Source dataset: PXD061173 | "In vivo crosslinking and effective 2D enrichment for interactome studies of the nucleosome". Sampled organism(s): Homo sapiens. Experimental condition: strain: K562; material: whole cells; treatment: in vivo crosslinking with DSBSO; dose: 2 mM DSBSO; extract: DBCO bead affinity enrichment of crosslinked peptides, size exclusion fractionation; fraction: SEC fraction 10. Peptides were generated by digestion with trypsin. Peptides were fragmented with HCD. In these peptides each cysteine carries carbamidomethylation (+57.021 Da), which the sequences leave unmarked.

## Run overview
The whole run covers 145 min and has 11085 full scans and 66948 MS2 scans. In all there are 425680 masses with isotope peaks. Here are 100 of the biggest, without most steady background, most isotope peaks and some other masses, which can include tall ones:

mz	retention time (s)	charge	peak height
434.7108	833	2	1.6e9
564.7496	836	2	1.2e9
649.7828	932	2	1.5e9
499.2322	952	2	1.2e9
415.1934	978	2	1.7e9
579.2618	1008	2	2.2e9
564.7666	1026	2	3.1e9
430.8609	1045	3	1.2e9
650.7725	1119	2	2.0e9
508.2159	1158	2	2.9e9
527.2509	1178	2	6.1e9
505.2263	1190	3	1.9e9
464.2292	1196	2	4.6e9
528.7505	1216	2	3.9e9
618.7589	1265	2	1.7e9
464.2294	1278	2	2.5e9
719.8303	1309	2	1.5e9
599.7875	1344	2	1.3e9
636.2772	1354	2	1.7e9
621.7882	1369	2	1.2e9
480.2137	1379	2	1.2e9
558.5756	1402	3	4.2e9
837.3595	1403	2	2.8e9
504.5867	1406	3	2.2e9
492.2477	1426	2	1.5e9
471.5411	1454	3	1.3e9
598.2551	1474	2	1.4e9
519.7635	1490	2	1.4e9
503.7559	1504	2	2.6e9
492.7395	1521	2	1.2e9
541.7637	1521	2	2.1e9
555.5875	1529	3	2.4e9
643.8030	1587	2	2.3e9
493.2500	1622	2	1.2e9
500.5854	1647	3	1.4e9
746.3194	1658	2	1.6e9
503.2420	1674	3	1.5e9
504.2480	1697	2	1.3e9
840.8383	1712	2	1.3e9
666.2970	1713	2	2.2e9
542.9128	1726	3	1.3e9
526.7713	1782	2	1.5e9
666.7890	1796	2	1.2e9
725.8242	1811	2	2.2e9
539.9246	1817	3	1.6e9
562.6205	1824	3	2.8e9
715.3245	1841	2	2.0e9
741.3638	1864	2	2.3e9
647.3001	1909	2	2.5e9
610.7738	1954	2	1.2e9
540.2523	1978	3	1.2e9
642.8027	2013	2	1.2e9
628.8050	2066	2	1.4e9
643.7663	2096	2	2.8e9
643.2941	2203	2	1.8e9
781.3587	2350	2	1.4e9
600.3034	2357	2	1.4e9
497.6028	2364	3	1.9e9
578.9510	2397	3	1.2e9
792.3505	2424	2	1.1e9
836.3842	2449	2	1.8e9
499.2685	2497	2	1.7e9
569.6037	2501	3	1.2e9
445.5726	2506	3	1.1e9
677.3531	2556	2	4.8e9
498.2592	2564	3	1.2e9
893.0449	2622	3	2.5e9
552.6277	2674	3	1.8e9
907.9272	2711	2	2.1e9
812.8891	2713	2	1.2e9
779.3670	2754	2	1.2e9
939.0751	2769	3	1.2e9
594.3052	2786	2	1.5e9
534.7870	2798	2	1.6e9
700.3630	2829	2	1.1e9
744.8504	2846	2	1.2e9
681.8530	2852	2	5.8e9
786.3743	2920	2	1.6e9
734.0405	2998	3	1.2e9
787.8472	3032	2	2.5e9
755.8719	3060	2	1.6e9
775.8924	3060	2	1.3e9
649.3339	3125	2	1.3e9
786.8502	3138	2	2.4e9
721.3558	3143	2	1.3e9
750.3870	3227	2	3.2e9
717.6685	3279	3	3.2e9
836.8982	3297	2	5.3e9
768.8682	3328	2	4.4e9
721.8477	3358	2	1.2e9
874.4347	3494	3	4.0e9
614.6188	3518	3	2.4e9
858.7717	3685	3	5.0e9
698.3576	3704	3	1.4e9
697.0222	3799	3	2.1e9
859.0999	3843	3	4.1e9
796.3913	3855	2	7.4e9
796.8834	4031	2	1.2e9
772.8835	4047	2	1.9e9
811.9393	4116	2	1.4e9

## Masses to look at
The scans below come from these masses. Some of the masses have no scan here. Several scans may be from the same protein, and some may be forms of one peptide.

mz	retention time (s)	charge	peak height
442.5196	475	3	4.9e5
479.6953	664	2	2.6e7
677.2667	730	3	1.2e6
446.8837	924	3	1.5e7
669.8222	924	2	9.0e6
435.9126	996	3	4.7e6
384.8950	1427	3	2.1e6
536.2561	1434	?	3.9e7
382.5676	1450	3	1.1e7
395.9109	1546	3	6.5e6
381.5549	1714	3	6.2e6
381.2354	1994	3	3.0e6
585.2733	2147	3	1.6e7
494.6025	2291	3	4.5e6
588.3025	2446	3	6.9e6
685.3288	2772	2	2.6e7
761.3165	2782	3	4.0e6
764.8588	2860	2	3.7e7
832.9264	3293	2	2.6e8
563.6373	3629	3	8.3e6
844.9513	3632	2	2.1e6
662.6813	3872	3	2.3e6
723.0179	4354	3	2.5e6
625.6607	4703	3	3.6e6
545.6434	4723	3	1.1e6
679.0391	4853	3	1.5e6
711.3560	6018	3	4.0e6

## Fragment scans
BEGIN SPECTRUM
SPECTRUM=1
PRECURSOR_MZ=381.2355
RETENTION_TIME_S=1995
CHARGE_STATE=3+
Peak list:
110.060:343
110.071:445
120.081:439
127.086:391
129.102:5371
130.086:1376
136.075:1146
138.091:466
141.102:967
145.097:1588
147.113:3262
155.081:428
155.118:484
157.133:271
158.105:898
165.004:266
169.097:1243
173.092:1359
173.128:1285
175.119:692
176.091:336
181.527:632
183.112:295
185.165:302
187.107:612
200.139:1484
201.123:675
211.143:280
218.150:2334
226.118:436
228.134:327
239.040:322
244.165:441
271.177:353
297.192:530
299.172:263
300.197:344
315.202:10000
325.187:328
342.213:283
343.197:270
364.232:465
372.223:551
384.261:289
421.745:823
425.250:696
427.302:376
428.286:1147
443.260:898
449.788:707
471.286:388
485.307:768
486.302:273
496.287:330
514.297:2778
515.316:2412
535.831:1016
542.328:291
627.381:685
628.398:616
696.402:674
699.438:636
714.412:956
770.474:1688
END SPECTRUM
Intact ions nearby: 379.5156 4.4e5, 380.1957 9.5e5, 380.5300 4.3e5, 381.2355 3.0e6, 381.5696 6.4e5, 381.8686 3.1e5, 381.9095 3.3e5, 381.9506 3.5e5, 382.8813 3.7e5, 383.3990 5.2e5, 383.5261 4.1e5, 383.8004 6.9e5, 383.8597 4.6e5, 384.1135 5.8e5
Marked peaks: y3 315.202 | y1-H2O 129.102 | y1 147.113 | b6 514.297 | y5 515.316 | y2 218.150 | y8 770.474 | a2 145.097 | y2-H2O 200.139 | y1-NH3 130.086 | b2 173.092 | internal PA 169.097 | y4 428.286 | y11++ 535.831 | internal PA-CO 141.102 | b8 714.412 | b5 443.260 | y3++ 158.105 | y10++ 485.307 | y9++ 449.788 | b5-H2O 425.250 | b7 627.381 | y2-NH3 201.123 | b8-H2O 696.402 | y7 699.438 | y6 628.398 | b4 372.223 | y3-H2O 297.192 | b3-H2O 226.118 | b2-H2O 155.081 | internal AKA 271.177 | y9+++ 300.197 | b6-H2O 496.287 | internal KAAL 384.261 | internal AKAA 342.213 | internal LP 211.143 | a6 486.302 | internal AALS 343.197
Shortlist:
- ATAKAALSLPAK, 0.99
Source protein: Nucleolar and coiled-body phosphoprotein 1 (NOLC1, Q14978)

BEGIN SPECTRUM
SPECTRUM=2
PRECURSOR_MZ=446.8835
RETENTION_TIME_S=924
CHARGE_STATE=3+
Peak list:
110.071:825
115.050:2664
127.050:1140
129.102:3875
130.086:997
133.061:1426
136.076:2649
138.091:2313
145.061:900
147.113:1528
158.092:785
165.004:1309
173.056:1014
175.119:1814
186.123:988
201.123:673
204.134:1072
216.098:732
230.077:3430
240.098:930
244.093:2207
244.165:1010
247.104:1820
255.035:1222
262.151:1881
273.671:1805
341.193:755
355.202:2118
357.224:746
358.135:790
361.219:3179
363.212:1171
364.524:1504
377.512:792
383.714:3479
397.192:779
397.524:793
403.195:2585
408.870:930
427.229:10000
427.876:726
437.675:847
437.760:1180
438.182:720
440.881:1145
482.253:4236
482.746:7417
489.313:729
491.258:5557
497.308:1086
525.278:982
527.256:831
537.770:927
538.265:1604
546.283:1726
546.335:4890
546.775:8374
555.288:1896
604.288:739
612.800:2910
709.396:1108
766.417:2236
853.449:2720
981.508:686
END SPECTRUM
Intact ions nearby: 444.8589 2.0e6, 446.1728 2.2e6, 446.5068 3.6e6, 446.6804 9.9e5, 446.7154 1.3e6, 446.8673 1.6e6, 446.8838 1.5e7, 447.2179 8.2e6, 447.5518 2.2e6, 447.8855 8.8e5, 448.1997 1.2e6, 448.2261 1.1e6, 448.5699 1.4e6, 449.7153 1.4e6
Marked peaks: y8++ 427.229 | y10-NH3++ 546.775 | y9-NH3++ 482.746 | y9++ 491.258 | y5 546.335 | y9-H2O++ 482.253 | y7++ 383.714 | b3 230.077 | y3 361.219 | y11++ 612.800 | y8 853.449 | b2 115.050 | imm Y 136.076 | y7 766.417 | internal DQ 244.093 | y6++ 355.202 | y10++ 555.288 | y2 262.151 | y1 175.119 | y5++ 273.671 | y10-H2O++ 546.283 | precursor-H2O+++ 440.881 | internal SG-H2O 127.050 | y6 709.396 | internal GD 173.056 | internal GK 186.123 | y11+++ 408.870 | internal SG 145.061 | b4 358.135 | y1-NH3 158.092 | y11-NH3++ 604.288 | internal QS 216.098 | y4 489.313 | y12+++ 427.876 | y9 981.508
Shortlist:
- GGDQQSGYGKVSR, 0.99
Source protein: a variant or close relative of Heterogeneous nuclear ribonucleoprotein D0 (HNRNPD, Q14103)

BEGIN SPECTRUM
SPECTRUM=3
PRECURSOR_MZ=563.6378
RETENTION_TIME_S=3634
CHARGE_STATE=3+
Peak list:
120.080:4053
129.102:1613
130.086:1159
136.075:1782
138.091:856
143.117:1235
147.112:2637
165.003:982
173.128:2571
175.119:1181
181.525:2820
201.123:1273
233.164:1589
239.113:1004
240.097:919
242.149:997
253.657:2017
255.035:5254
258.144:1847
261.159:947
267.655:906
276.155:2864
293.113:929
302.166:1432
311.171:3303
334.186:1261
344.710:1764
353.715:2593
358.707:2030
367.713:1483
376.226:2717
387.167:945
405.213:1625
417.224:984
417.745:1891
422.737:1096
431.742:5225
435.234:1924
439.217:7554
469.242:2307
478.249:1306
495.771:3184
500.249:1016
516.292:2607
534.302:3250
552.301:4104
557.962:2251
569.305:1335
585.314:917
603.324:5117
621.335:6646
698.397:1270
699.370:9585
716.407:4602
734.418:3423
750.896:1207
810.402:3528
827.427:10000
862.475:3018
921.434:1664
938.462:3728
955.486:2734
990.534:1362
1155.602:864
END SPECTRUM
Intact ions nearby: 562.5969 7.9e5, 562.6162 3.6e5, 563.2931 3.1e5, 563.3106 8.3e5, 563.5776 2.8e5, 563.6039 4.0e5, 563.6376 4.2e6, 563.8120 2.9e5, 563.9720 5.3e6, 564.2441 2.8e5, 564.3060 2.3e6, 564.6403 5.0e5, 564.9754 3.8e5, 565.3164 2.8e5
Marked peaks: y6 827.427 | y5 699.370 | y3 439.217 | b6 621.335 | b8++ 431.742 | b6-H2O 603.324 | b7-H2O 716.407 | y4 552.301 | imm F 120.080 | y7-NH3 938.462 | y6-NH3 810.402 | b7 734.418 | b6++ 311.171 | b5 534.302 | b9++ 495.771 | b8 862.475 | y2 276.155 | y7 955.486 | y1 147.112 | b5-H2O 516.292 | internal TV-CO 173.128 | y7-H2O++ 469.242 | precursor-NH3+++ 557.962 | b7-H2O++ 358.707 | b4 435.234 | y2-H2O 258.144 | imm Y 136.075 | y6-H2O++ 405.213 | y1-H2O 129.102 | internal FI-CO 233.164 | b7++ 367.713 | b6-H2O++ 302.166 | b9 990.534 | b10++ 569.305 | y7++ 478.249 | internal TV 201.123 | b3 334.186 | y1-NH3 130.086 | b8-H2O++ 422.737 | internal HT 239.113 | internal LQ 242.149 | b4-H2O 417.224 | internal FI 261.159 | internal YE 293.113 | b5++ 267.655 | y9 1155.602
Shortlist:
- PVHTVSLQQFIYEK, 0.99
Source protein: Importin-11 (IPO11, Q9UI26)

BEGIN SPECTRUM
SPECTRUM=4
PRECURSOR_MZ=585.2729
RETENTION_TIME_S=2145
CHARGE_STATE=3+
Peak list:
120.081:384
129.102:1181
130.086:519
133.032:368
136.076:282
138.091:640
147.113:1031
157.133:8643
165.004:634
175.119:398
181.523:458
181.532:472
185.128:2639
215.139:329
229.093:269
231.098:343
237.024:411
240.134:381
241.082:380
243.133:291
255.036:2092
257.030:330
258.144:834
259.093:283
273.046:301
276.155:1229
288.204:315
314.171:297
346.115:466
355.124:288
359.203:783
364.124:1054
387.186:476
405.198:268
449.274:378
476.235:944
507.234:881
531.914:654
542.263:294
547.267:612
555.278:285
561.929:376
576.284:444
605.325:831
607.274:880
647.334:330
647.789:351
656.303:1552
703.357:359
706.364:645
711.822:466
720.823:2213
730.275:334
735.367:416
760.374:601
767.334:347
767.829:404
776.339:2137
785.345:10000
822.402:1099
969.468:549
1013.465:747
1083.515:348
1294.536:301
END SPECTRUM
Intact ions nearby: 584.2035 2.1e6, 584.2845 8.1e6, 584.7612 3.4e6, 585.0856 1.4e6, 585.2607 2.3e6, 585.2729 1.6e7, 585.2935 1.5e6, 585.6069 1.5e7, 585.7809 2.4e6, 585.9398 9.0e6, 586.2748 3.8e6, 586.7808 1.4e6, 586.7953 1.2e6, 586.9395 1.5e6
Marked peaks: b7 785.345 | a2 157.133 | b2 185.128 | y12++ 720.823 | y13-H2O++ 776.339 | y11++ 656.303 | y2 276.155 | y1-H2O 129.102 | y7 822.402 | y1 147.113 | y4 476.235 | y5 607.274 | y2-H2O 258.144 | y8 969.468 | y1-NH3 130.086 | y3-H2O 387.186 | y12-H2O++ 711.822 | y6 735.367 | imm F 120.081 | internal EE-H2O 241.082 | y11-NH3++ 647.789 | y9 1083.515 | b7-H2O 767.334 | internal EE-CO 231.098 | internal IE-CO 215.139 | b3 314.171 | y9++ 542.263 | internal IE 243.133 | internal EE 259.093 | internal NN 229.093 | y3 405.198
Shortlist:
- AIEENNNFSKMAEEK, 0.70
- ALEENNNFSKMAEEK, 0.30
The I/L forms fit the peaks equally well.
Source protein: Stathmin (STMN1, P16949) (or a close relative)

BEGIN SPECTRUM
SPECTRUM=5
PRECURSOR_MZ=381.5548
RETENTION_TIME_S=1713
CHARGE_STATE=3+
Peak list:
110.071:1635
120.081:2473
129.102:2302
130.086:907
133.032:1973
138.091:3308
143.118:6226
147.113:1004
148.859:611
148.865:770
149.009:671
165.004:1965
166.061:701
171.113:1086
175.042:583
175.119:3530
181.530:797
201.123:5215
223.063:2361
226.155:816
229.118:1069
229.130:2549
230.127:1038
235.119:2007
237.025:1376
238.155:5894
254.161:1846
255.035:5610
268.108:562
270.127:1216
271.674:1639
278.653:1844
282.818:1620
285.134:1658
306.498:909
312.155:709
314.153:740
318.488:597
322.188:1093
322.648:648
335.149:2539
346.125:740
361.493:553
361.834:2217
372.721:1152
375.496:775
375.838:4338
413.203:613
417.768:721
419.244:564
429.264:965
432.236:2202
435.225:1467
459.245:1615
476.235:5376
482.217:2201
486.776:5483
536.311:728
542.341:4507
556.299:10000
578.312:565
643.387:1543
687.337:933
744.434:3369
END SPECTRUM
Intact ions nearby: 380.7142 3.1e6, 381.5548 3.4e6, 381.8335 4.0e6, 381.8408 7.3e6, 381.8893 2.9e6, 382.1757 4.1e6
Marked peaks: a2 143.118 | y9++ 486.776 | y5 542.341 | y1 175.119 | y7 744.434 | y2-NH3 229.130 | y5++ 271.674 | y6 643.387 | y7++ 372.721 | b2 171.113 | y8++ 429.264 | y10++ 536.311
Shortlist:
- AVDITTPKAAR, 0.99
Source protein: PC4 and SFRS1-interacting protein (PSIP1, O75475)

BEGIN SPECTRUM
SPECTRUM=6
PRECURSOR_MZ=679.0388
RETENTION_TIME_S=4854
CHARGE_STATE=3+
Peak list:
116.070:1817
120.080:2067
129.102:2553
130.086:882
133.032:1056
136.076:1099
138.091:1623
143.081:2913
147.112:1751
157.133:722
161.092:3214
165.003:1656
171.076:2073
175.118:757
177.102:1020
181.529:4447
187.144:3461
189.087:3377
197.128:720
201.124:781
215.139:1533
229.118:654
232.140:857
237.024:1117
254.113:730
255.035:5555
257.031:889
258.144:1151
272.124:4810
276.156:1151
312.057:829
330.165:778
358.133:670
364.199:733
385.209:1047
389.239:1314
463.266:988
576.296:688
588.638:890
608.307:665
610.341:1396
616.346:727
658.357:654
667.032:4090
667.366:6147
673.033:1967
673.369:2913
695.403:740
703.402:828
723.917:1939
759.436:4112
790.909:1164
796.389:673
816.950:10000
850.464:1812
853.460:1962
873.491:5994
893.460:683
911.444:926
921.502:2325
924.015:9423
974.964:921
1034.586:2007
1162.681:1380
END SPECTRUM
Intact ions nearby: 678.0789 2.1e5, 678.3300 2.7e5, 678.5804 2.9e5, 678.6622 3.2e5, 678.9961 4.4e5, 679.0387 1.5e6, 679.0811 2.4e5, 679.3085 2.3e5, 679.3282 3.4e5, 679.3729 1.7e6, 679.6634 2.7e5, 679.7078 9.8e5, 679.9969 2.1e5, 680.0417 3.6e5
Marked peaks: y15++ 816.950 | y17++ 924.015 | y16++ 873.491 | b3-H2O 272.124 | y14++ 759.436 | internal TL-CO 187.144 | b2 189.087 | a2 161.092 | precursor-NH3+++ 673.369 | y1-H2O 129.102 | y8 921.502 | b2-H2O 171.076 | imm F 120.080 | y9 1034.586 | precursor-H2O+++ 673.033 | y13++ 723.917 | y7 850.464 | y1 147.112 | internal TL 215.139 | y10 1162.681 | y3 389.239 | y2-H2O 258.144 | y2 276.156 | b4-H2O 385.209 | y1-NH3 130.086 | y6 703.402 | internal SL 201.124 | internal TLD 330.165 | y12++ 695.403 | y17+++ 616.346 | internal TL-H2O 197.128 | internal DAGN 358.133 | internal LD 229.118
Shortlist:
- STTLDAGNIKLAFNSLLEK, 0.99
Source protein: Pre-mRNA-processing factor 40 homolog A (PRPF40A, O75400)

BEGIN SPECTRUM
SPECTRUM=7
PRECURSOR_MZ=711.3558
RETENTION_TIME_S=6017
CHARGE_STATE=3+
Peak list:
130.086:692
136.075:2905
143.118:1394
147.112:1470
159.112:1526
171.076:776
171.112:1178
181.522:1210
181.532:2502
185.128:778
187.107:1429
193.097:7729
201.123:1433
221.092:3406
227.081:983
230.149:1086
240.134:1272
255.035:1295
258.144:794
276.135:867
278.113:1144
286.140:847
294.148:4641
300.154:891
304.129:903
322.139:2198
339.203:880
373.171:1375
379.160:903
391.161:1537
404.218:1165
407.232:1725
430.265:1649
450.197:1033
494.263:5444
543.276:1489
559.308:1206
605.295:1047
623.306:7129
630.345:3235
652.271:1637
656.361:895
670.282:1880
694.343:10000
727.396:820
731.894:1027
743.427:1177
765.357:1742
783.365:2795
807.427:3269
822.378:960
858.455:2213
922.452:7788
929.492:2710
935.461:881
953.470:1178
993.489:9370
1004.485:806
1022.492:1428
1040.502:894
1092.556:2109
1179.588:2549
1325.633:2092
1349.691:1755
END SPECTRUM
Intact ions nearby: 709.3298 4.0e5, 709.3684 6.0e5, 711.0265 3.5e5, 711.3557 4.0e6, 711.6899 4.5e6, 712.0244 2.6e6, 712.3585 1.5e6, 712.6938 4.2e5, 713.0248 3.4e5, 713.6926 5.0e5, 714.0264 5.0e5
Marked peaks: y6 694.343 | y9 993.489 | y8 922.452 | a2 193.097 | y5 623.306 | y4 494.263 | y2 294.148 | b2 221.092 | y7 807.427 | y6-CH4SO 630.345 | imm Y 136.075 | b7 783.365 | y9-CH4SO 929.492 | y11 1179.588 | y8-CH4SO 858.455 | b3 322.139 | y10 1092.556 | b13 1325.633 | b6 670.282 | y13 1349.691 | b7-H2O 765.357 | y3 407.232 | y4-CH4SO 430.265 | b6-H2O 652.271 | b4-H2O 391.161 | internal SV-CO 159.112 | y1 147.112 | internal LS 201.123 | internal SV 187.107 | b10-H2O 1022.492 | internal IG-CO 143.118 | internal SVAD 373.171 | internal GLS-H2O 240.134 | y5-CH4SO 559.308 | internal IG 171.112 | b9 953.470 | y7-CH4SO 743.427 | y7++ 404.218 | internal SW(+3.99) 278.113 | y2-CH4SO 230.149 | y5-H2O 605.295 | internal TSW(+3.99)A 450.197 | y14++ 731.894 | b8-H2O 822.378 | b3-H2O 304.129 | internal TSW(+3.99) 379.160 | b10 1040.502 | internal ADL 300.154 | b9-H2O 935.461 | y2-H2O 276.135 | internal VAD 286.140 | internal GLS 258.144 | internal AI 185.128 | y1-NH3 130.086
Shortlist:
- GYTSW(+3.99)AIGLSVADLAESIM(+15.99)K, 0.90
Source protein: L-lactate dehydrogenase A chain (LDHA, P00338)

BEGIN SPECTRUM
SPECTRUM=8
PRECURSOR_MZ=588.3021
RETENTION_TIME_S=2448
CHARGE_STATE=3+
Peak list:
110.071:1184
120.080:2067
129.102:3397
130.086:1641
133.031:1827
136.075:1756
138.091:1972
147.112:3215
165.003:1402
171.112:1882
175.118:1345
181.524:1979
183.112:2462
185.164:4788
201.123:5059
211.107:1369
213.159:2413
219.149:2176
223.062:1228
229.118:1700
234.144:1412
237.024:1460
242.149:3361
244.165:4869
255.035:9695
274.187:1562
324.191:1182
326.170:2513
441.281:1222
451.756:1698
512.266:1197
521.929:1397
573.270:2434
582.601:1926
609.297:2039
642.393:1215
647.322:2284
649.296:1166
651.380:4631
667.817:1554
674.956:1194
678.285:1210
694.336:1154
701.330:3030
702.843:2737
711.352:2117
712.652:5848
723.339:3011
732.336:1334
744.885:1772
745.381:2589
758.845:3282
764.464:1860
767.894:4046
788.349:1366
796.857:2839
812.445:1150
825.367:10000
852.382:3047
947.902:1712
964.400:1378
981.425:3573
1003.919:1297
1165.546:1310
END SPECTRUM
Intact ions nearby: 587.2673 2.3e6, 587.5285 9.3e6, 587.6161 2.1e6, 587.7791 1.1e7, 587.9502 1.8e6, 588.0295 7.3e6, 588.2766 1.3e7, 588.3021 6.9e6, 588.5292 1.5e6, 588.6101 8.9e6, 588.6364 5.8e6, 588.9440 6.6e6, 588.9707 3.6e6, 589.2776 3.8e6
Marked peaks: a2 201.123 | b6-H2O 651.380 | y13++ 767.894 | y8 981.425 | y1-H2O 129.102 | y1 147.112 | y7 852.382 | y6 723.339 | y12-NH3++ 702.843 | y11++ 647.322 | y12++ 711.352 | imm F 120.080 | y5 609.297 | b7-H2O 764.464 | b2 229.118 | y1-NH3 130.086 | y2 234.144 | y8-NH3 964.400 | b2-H2O 211.107 | y10 1165.546 | internal LQKA 441.281 | b9-NH3++ 512.266 | b3-H2O 324.191
Shortlist:
- EVLQKAIEENNNFSK, 0.70
- EVLQKALEENNNFSK, 0.30
The I/L forms fit the peaks equally well.
Source protein: Stathmin (STMN1, P16949) (or a close relative)

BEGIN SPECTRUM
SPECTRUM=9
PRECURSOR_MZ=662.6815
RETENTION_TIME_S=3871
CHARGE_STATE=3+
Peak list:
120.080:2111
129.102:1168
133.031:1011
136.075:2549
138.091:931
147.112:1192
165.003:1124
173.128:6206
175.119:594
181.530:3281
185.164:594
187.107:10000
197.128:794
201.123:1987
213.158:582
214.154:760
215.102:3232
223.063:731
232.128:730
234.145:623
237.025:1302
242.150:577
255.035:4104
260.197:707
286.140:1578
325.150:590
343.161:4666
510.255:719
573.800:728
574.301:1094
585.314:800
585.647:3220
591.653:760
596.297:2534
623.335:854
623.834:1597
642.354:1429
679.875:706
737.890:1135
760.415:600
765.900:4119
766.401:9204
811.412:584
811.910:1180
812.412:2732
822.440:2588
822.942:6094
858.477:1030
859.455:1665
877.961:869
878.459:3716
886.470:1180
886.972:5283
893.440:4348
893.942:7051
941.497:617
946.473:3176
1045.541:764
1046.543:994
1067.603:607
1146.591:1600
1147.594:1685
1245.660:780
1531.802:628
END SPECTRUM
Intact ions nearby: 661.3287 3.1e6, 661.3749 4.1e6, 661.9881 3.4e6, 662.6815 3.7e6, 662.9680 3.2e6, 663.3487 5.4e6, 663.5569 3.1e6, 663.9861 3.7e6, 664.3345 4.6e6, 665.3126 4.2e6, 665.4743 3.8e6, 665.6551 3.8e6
Marked peaks: a2 187.107 | b3 343.161 | y14++ 765.900 | b2 215.102 | y8 946.473 | y15++ 822.440 | y10 isotope 1147.594 | y10 1146.591 | internal IGD 286.140 | y1 147.112 | y16++ 886.470 | y1-H2O 129.102 | y9 isotope 1046.543 | y16-NH3++ 877.961 | y11++ 623.335 | y11 1245.660 | y9 1045.541 | y10++ 573.800 | y12++ 679.875 | y2 234.145 | b9 941.497 | y6 760.415 | b3-H2O 325.150
Shortlist:
- DVQIGDIVTVGECRPLSK, 0.99
Source protein: Small ribosomal subunit protein uS17 (RPS11, P62280)

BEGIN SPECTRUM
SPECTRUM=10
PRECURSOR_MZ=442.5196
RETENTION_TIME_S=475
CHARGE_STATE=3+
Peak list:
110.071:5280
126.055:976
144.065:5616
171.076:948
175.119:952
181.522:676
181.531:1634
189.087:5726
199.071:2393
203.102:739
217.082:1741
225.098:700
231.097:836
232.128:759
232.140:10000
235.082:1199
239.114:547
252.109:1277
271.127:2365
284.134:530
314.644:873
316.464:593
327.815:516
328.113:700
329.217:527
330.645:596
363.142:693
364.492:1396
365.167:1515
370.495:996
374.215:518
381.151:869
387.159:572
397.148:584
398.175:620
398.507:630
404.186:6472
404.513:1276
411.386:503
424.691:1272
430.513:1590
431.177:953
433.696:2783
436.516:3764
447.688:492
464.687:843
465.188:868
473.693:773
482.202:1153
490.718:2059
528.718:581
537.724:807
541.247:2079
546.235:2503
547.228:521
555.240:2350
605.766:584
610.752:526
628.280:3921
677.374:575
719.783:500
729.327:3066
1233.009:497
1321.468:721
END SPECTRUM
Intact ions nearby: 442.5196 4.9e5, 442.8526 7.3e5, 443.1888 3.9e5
Marked peaks: y2 232.140 | y4 404.186 | a2 189.087 | imm H 110.071 | y6 628.280 | precursor-H2O+++ 436.516 | y7 729.327 | y8++ 433.696 | y10-H2O++ 546.235 | b2-H2O 199.071 | y5++ 271.127 | y10++ 555.240 | y5 541.247 | y9++ 490.718 | b2 217.082 | y7++ 365.167 | internal NH 252.109 | y8-H2O++ 424.691 | y9-NH3++ 482.202 | y10+++ 370.495 | y1 175.119 | y6++ 314.644 | internal ENH 381.151 | internal TE 231.097 | internal TE-CO 203.102 | internal SH 225.098 | b3-H2O 328.113 | internal ENH-H2O 363.142 | internal SHGD 397.148 | y11++ 605.766 | y4-NH3 387.159 | internal HT 239.114
Shortlist:
- DTENHTSHGDGR, 0.99
Source protein: MAP/microtubule affinity-regulating kinase 3 (MARK3, P27448)

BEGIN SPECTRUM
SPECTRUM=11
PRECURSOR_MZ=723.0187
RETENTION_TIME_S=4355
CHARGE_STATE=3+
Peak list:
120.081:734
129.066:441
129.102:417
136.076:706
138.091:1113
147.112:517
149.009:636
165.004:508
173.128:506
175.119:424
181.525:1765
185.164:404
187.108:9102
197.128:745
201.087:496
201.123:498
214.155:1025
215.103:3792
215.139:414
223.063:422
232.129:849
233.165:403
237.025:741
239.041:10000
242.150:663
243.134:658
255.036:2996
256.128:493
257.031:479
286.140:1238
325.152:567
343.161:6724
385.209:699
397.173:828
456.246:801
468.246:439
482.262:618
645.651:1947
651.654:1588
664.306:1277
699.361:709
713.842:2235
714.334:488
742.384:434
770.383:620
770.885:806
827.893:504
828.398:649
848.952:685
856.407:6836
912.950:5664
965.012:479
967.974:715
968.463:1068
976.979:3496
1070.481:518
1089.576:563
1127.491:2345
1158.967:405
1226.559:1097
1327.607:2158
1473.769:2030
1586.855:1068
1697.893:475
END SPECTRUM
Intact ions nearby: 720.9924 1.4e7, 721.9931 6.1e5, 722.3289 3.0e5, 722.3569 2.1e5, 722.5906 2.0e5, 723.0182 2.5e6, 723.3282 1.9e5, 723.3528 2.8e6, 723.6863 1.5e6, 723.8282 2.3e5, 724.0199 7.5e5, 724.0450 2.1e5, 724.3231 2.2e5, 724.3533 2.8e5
Against scan 9, this peptide measures about 181.01 Da heavier. The peaks in common include scan 9's b2 and b3. Shifted by that mass, divided by the ion's charge: scan 9's y8 to 1127.491 (y9 here), y9 to 1226.559 (y10 here), y10 to 1327.607 (y11 here), y10++ to 664.306 (y11++ here), y11++ to 713.842 (y12++ here).
Marked peaks: a2 187.108 | y15++ 856.407 | b3 343.161 | y16++ 912.950 | b2 215.103 | y17++ 976.979 | y9 1127.491 | y12++ 713.842 | y11 1327.607 | y17+++ 651.654 | y11++ 664.306 | internal IGD 286.140 | y10 1226.559 | y17-NH3++ 968.463 | internal QI-CO 214.155 | y13++ isotope 770.885 | b4 456.246 | y17-H2O++ 967.974 | internal GDIV 385.209 | internal QI 242.150 | y14++ isotope 828.398 | y13++ 770.383 | b3-H2O 325.152 | internal VT-CO 173.128 | y14++ 827.893 | internal VT 201.123
Shortlist:
- DVQIGDIVTVGECRPLSKT(+79.97), 0.60
- DVQIGDIVTVGECRPLS(+79.97)KT, 0.40
Same sequence; the site is what is uncertain.
Source protein: Small ribosomal subunit protein uS17 (RPS11, P62280)

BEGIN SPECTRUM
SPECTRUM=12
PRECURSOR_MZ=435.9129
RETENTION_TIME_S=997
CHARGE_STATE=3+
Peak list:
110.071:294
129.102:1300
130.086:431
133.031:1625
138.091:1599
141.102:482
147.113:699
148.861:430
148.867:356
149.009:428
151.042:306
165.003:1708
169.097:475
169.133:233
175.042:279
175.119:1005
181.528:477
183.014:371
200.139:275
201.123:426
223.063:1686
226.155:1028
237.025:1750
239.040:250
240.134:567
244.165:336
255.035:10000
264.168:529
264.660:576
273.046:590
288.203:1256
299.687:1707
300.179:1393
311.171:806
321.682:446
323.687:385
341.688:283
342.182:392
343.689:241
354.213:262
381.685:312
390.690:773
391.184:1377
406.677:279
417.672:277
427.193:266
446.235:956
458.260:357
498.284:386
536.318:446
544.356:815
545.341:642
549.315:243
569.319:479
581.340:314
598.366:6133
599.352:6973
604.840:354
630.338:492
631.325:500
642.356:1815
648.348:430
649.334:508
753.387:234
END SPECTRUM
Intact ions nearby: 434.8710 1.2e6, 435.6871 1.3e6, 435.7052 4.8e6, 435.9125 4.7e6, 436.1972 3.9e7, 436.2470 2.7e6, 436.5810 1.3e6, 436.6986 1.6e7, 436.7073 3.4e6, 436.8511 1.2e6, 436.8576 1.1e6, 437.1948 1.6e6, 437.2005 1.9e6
Marked peaks: y7 642.356 | y2++ 138.091 | y1-H2O 129.102 | y5 446.235 | b4 311.171 | y1 147.113 | b3 240.134 | a2 141.102 | y12++ 569.319 | b2 169.097 | y7++ 321.682 | b6 536.318 | y1-NH3 130.086 | y10++ 498.284 | b7-H2O++ 323.687 | y13++ 604.840 | y8-NH3 753.387
Shortlist:
- PAAAPKQPVGGGQK, 0.99
Source protein: Nucleolar and coiled-body phosphoprotein 1 (NOLC1, Q14978)

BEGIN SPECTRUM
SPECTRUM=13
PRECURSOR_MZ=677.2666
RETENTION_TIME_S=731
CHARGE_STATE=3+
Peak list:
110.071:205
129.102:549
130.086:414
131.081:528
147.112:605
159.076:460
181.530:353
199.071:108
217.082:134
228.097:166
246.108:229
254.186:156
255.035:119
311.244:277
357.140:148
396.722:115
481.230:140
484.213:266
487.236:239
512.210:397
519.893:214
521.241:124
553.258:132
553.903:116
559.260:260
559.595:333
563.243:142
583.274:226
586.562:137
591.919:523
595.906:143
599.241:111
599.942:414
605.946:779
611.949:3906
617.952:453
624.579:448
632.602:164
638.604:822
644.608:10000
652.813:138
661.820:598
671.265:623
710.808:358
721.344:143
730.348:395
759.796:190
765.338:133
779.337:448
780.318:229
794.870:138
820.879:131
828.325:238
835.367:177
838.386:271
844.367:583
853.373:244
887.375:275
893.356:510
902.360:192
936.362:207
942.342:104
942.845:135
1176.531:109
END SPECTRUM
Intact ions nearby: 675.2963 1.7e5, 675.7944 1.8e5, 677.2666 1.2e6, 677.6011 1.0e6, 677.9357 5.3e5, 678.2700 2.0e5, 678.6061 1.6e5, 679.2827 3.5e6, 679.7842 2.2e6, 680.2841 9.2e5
Marked peaks: precursor-H3PO4+++ 644.608 | precursor-H2O+++ 671.265 | y1 147.112 | y1-H2O 129.102 | a2 131.081 | b16-H3PO4++ 893.356 | b2 159.076 | y15+++ 624.579 | y13-H3PO4++ 779.337 | y1-NH3 130.086 | b5 512.210 | y12-H3PO4++ 710.808 | y15-H3PO4++ 887.375 | a5 484.213 | y13++ 828.325 | b3 246.108 | y15++ 936.362 | imm H 110.071 | y12++ 759.796 | b3-H2O 228.097 | b4-H2O 357.140 | b16++ isotope 942.845 | internal SE 217.082 | internal SS(+79.97) 255.035 | y6-H3PO4++ 396.722 | b6 599.241 | internal SE-H2O 199.071 | b16++ 942.342
Shortlist:
- SASEHSS(+79.97)SAESERS(+79.97)YKK, 0.25
- SASEHSSSAES(+79.97)ERS(+79.97)YKK, 0.20
- SASEHSSS(+79.97)AESERS(+79.97)YKK, 0.15
- SASEHSS(+79.97)SAES(+79.97)ERSYKK, 0.05
Same sequence; the site is what is uncertain.
Source protein: Pre-mRNA-processing factor 40 homolog A (PRPF40A, O75400), if the peptide is right

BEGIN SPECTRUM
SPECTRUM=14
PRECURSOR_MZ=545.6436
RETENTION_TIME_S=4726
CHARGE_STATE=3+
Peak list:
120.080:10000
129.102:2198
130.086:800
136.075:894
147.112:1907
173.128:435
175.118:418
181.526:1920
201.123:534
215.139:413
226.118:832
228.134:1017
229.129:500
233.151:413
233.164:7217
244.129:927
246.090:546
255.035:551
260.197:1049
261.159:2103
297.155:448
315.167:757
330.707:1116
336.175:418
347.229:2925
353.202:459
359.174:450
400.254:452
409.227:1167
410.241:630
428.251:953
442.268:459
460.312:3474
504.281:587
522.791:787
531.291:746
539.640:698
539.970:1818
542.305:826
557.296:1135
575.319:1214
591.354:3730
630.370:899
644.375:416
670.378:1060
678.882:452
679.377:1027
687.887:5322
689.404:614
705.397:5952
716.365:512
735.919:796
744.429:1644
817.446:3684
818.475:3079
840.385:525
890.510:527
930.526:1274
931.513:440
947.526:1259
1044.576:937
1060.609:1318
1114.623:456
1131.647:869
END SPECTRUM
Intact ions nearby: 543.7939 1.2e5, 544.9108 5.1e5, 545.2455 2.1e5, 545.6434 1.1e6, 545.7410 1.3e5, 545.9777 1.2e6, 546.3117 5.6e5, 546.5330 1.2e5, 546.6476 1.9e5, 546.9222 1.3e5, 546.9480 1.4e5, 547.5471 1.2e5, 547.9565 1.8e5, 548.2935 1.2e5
Marked peaks: imm F 120.080 | a2 233.164 | y6 705.397 | y12++ 687.887 | y5 591.354 | b7 817.446 | y4 460.312 | y7 818.475 | y3 347.229 | y1-H2O 129.102 | b2 261.159 | y1 147.112 | precursor-NH3+++ 539.970 | y13++ 744.429 | y9 1060.609 | b8 930.526 | y8 947.526 | b5 575.319 | b7++ 409.227 | y2 260.197 | y12-NH3++ 679.377 | internal LN 228.134 | internal LDKA 428.251 | b9 1044.576 | b4-NH3++ 244.129 | y11++ 630.370 | y10 1131.647 | y1-NH3 130.086 | b9++ 522.791 | internal DKA 315.167 | precursor-H2O+++ 539.640 | b4 504.281 | internal NM 246.090 | internal LS 201.123 | y6++ 353.202 | internal KALE 442.268 | y10-NH3 1114.623 | y12-H2O++ 678.882 | internal LNM 359.174 | internal LS-CO 173.128
Shortlist:
- FLDKALELNMLSLK, 0.99
Source protein: Phosphoserine aminotransferase (PSAT1, Q9Y617)

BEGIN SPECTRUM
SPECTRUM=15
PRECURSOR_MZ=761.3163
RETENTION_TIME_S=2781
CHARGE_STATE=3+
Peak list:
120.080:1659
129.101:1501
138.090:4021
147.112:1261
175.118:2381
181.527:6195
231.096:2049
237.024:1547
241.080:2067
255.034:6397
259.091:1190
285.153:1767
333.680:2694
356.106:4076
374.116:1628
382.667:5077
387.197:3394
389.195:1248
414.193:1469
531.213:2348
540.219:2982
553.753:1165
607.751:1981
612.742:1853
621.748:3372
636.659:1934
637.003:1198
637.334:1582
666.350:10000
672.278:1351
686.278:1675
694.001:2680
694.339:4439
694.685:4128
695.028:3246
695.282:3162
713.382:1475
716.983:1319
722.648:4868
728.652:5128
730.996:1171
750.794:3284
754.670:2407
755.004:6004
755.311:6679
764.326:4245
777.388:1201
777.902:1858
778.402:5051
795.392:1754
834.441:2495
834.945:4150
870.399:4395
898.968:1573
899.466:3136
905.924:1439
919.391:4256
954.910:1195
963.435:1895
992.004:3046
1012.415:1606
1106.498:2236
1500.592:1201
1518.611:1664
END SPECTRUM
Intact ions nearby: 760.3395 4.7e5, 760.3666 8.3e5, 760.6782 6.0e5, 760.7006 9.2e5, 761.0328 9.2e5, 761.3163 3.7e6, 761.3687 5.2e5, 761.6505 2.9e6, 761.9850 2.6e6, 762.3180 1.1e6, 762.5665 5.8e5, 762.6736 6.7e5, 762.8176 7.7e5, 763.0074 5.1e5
Marked peaks: y6-H3PO4 666.350 | precursor-H2O+++ 755.311 | precursor-H3PO4+++ 728.652 | y6++ 382.667 | y14-H3PO4++ 870.399 | y14++ 919.391 | y6 764.326 | b3-H2O 356.106 | y3 387.197 | b10++ 621.748 | b12-H2O++ 750.794 | b11++ 695.282 | b9++ 540.219 | y6-H3PO4++ 333.680 | y1 175.118 | b9-H2O++ 531.213 | b2-H2O 241.080 | a2 231.096 | y16-H3PO4++ 963.435 | b10-H2O++ 612.742 | y5-H3PO4++ 285.153 | y7-H3PO4 795.392 | b11-H2O++ 686.278 | b12 1518.611 | imm F 120.080 | b3 374.116 | y16++ 1012.415 | y15-H3PO4++ 905.924 | b12-H2O 1500.592 | y15++ 954.910 | b2 259.091
Shortlist:
- EEDAPHREDYFEPIS(+79.97)PDR, 0.95
Source protein: Protein virilizer homolog (VIRMA, Q69YN4)

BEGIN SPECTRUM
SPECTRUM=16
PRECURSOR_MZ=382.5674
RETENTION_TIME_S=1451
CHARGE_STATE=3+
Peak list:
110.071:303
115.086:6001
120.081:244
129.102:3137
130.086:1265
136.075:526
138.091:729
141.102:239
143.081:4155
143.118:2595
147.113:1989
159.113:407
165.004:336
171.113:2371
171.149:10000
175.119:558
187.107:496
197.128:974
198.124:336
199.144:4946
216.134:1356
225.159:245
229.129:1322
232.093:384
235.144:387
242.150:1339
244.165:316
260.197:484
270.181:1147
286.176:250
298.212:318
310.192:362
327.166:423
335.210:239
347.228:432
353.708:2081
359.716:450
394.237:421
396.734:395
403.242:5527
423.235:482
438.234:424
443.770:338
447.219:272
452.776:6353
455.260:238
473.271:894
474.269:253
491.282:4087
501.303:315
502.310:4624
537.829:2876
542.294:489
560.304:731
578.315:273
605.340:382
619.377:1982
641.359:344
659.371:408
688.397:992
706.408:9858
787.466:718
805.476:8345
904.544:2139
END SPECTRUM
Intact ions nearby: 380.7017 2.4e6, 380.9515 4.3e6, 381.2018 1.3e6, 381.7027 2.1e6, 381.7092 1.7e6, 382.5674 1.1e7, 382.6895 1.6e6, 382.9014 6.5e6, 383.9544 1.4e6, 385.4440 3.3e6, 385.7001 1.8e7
Marked peaks: internal VV-CO 171.149 | y7 706.408 | y8 805.476 | y9++ 452.776 | a2 115.086 | y8++ 403.242 | internal VV 199.144 | y10++ 502.310 | b2 143.081 | y5 491.282 | y1-H2O 129.102 | y11++ 537.829 | internal AV-CO 143.118 | internal AV 171.113 | y9 904.544 | y7++ 353.708 | y1 147.113 | y6 619.377 | internal SK 216.134 | b3 242.150 | y1-NH3 130.086 | internal AVV 270.181 | y7-H2O 688.397 | y5-H2O 473.271 | y8-H2O 787.466 | internal VS 187.107 | y2 260.197 | y3 347.228 | y8-H2O++ 394.237 | internal VS-CO 159.113 | internal SGS 232.093 | y6++ 310.192 | y9-H2O++ 443.770 | internal SK-H2O 198.124 | internal VVV 298.212 | internal VVS 286.176 | y10+++ 335.210
Shortlist:
- AAVVVSKSGSLK, 0.99
Source protein: Nucleolar and coiled-body phosphoprotein 1 (NOLC1, Q14978)

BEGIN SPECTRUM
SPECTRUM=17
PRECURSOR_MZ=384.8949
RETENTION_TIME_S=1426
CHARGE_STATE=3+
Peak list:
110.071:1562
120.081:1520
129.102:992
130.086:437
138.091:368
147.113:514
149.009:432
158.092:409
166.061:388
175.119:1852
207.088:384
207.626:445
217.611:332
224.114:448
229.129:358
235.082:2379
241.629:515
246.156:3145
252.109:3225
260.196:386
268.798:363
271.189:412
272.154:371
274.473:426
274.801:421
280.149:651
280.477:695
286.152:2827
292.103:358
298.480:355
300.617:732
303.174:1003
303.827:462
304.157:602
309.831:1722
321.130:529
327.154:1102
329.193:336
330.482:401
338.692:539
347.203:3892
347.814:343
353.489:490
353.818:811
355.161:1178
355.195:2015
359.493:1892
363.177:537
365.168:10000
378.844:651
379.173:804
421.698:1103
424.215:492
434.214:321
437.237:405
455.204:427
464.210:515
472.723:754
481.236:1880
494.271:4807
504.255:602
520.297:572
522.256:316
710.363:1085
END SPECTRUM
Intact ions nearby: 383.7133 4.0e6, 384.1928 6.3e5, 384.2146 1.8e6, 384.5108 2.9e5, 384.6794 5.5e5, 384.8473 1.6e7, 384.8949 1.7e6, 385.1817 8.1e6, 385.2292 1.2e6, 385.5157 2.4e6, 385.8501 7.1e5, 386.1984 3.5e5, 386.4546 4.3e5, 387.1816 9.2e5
Marked peaks: y9+++ 347.203 | imm H 110.071 | y1-H2O 129.102 | y9++ 520.297 | y1 147.113 | y1-NH3 130.086 | y2 260.196
Shortlist:
- IHAEIKNSLK, 0.85
Source protein: PC4 and SFRS1-interacting protein (PSIP1, O75475)

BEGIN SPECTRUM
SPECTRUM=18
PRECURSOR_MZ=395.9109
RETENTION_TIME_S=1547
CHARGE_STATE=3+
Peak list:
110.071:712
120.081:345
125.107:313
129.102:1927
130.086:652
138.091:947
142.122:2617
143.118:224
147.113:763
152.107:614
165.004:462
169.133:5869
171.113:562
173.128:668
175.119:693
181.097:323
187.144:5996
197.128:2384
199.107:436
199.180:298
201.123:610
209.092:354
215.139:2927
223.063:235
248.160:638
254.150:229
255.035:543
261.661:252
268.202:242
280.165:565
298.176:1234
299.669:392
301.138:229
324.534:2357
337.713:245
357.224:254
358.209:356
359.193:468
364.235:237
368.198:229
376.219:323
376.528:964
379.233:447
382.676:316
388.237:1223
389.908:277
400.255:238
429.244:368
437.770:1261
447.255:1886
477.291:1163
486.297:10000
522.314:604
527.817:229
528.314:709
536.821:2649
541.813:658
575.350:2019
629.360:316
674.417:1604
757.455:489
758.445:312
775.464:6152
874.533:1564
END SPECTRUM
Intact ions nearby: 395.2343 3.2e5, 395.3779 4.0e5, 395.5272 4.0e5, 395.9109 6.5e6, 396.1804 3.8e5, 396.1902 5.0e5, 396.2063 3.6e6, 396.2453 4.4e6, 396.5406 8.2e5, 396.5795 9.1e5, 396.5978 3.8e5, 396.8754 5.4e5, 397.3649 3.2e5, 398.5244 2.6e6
Marked peaks: y9++ 486.297 | y7 775.464 | a2 187.144 | b2 215.139 | y10++ 536.821 | b2-H2O 197.128 | y9+++ 324.534 | y5 575.350 | y1-H2O 129.102 | y4 447.255 | y6 674.417 | y8 874.533 | y8++ 437.770 | internal TPV 298.176 | y7++ 388.237 | y9-H2O++ 477.291 | y1 147.113 | internal VT-CO 173.128 | y1-NH3 130.086 | y2 248.160 | internal VT 201.123 | internal TPV-H2O 280.165 | internal TP-CO 171.113 | y7-H2O 757.455 | y3-NH3 359.193 | y7-H2O++ 379.233 | internal TP 199.107 | y4-H2O 429.244 | y3-H2O 358.209 | y3 376.219 | internal TP-H2O 181.097 | y7-NH3 758.445 | precursor-H2O+++ 389.908 | y6++ 337.713 | internal TVKA 400.255 | y10-H2O++ 527.817
Shortlist:
- ITPVTVKAQTK, 0.99
Source protein: Nucleolar and coiled-body phosphoprotein 1 (NOLC1, Q14978)

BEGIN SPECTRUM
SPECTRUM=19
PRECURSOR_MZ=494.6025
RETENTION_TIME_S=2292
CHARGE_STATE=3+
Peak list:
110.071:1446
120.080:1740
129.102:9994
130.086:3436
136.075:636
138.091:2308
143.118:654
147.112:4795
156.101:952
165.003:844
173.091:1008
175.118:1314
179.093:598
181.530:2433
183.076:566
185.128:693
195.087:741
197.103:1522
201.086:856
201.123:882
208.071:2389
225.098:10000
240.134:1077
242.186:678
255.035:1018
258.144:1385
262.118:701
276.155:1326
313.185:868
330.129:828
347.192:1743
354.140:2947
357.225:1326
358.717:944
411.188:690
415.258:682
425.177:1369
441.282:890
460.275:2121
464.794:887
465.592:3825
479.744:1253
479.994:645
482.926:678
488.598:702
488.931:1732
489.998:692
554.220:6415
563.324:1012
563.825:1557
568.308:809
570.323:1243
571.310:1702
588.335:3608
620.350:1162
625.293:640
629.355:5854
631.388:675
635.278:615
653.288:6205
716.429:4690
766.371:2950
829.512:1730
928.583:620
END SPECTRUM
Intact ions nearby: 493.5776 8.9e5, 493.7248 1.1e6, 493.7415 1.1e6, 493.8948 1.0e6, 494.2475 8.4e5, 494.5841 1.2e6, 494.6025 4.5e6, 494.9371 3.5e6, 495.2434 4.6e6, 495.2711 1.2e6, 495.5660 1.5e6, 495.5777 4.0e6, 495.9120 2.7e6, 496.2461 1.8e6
Marked peaks: b2 225.098 | y1-H2O 129.102 | b5 554.220 | b6 653.288 | y11++ 629.355 | y1 147.112 | y6 716.429 | y12+++ 465.592 | y5 588.335 | y1-NH3 130.086 | b7 766.371 | b3 354.140 | y4 460.275 | y3 347.192 | precursor-NH3+++ 488.931 | y7 829.512 | y5-NH3 571.310 | a2 197.103 | imm H 110.071 | y2-H2O 258.144 | b4 425.177 | y2 276.155 | y5-H2O 570.323 | y11-H2O++ 620.350 | internal EA-CO 173.091 | y6++ 358.717 | internal KQLA 441.282 | y8++ 464.794 | internal QLA 313.185 | internal EA 201.086 | internal EAE 330.129 | b10++ 568.308 | precursor-H2O+++ 488.598 | internal LA 185.128 | y7++ 415.258 | internal LK 242.186 | a6 625.293 | y8 928.583 | b6-H2O 635.278 | internal EA-H2O 183.076
Shortlist:
- SHEAEVLKQLAEK, 0.99
Source protein: Stathmin (STMN1, P16949)

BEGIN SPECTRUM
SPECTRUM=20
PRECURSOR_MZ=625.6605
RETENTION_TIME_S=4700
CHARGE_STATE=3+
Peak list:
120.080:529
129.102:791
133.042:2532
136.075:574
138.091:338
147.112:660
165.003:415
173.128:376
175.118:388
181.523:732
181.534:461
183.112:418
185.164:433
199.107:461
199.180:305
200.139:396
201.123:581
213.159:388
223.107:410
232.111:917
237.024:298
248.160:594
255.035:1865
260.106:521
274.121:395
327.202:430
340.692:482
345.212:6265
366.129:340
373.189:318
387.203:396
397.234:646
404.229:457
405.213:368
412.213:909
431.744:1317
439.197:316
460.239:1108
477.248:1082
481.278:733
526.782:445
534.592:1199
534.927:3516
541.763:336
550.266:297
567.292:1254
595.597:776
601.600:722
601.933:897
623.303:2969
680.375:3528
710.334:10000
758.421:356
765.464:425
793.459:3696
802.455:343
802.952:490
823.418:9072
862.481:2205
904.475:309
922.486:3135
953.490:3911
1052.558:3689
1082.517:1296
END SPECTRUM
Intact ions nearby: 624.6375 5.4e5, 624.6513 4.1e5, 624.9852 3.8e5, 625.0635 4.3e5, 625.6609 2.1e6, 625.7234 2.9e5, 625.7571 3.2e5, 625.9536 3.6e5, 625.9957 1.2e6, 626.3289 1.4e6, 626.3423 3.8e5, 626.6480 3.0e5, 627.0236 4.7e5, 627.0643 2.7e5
Marked peaks: y6 710.334 | y7 823.418 | y3 345.212 | b7 953.490 | b6 793.459 | b8 1052.558 | b5 680.375 | y8 922.486 | y5 623.303 | imm C(cam) 133.042 | y9 1082.517 | b4 567.292 | y4 460.239 | b7++ 477.248 | internal CV-CO 232.111 | y7++ 412.213 | y1-H2O 129.102 | y1 147.112 | b6++ 397.234 | y2 248.160 | internal LS 201.123 | imm Y 136.075 | imm F 120.080 | internal CV 260.106 | b5++ 340.692 | internal PT 199.107 | b3 404.229 | b8++ 526.782 | internal VL-CO 185.164 | y3-H2O 327.202 | a6 765.464 | internal LS-H2O 183.112 | b3-NH3 387.203 | internal LC 274.121 | internal VL 213.159 | internal LS-CO 173.128 | internal QYL 405.213 | internal SYD 366.129 | y9++ 541.763 | internal LCV 373.189 | internal FQY 439.197 | y8-H2O 904.475 | b4-NH3 550.266
Shortlist:
- KFQYLLCVLSYDPTK, 0.99
Source protein: Thiopurine S-methyltransferase (TPMT, P51580)

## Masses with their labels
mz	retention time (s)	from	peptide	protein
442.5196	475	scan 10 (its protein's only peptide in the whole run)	DTENHTSHGDGR	MARK3 (rests on one peptide)
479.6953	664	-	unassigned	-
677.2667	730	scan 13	SASEHSS(+79.97)SAESERS(+79.97)YKK (only a guess)	PRPF40A, if the peptide is right
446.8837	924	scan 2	GGDQQSGYGKVSR	a variant or close relative of HNRNPD
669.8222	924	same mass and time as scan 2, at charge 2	GGDQQSGYGKVSR	a variant or close relative of HNRNPD
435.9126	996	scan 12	PAAAPKQPVGGGQK	NOLC1
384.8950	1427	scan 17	IHAEIKNSLK	PSIP1
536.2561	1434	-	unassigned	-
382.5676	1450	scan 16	AAVVVSKSGSLK	NOLC1
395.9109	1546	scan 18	ITPVTVKAQTK	NOLC1
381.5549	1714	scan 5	AVDITTPKAAR	PSIP1
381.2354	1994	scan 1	ATAKAALSLPAK	NOLC1
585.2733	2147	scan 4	AIEENNNFSKMAEEK (I or L uncertain)	STMN1 (or a close relative)
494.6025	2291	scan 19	SHEAEVLKQLAEK	STMN1
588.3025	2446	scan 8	EVLQKAIEENNNFSK (I or L uncertain)	STMN1 (or a close relative)
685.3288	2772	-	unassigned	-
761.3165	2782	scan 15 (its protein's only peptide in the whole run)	EEDAPHREDYFEPIS(+79.97)PDR	VIRMA (rests on one peptide)
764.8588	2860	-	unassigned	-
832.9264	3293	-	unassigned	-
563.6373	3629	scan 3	PVHTVSLQQFIYEK	IPO11
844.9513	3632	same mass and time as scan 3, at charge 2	PVHTVSLQQFIYEK	IPO11
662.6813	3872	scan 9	DVQIGDIVTVGECRPLSK	RPS11
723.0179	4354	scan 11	DVQIGDIVTVGECRPLSKT(+79.97) (site uncertain)	RPS11
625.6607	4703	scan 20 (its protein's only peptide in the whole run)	KFQYLLCVLSYDPTK	TPMT (rests on one peptide)
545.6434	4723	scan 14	FLDKALELNMLSLK	PSAT1
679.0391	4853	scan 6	STTLDAGNIKLAFNSLLEK	PRPF40A
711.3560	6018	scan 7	GYTSW(+3.99)AIGLSVADLAESIM(+15.99)K	LDHA

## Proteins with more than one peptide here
- Scans 1, 12, 16 and 18: 4 peptides of Nucleolar and coiled-body phosphoprotein 1 (NOLC1, Q14978). These scans cover residues 187-197, 402-415, 449-460 and 573-584 of its 699 residues.
- Scans 4, 8 and 19: 3 peptides of Stathmin (STMN1, P16949). These scans cover residues 63-75 and 81-100 of its 149 residues. 2 of the peptides could also come from a close relative.
- Scans 5 and 17: 2 peptides of PC4 and SFRS1-interacting protein (PSIP1, O75475). These scans cover residues 136-146 and 355-364 of its 530 residues.
- Scans 9 and 11: 2 peptides of Small ribosomal subunit protein uS17 (RPS11, P62280). These scans cover residues 119-137 of its 158 residues.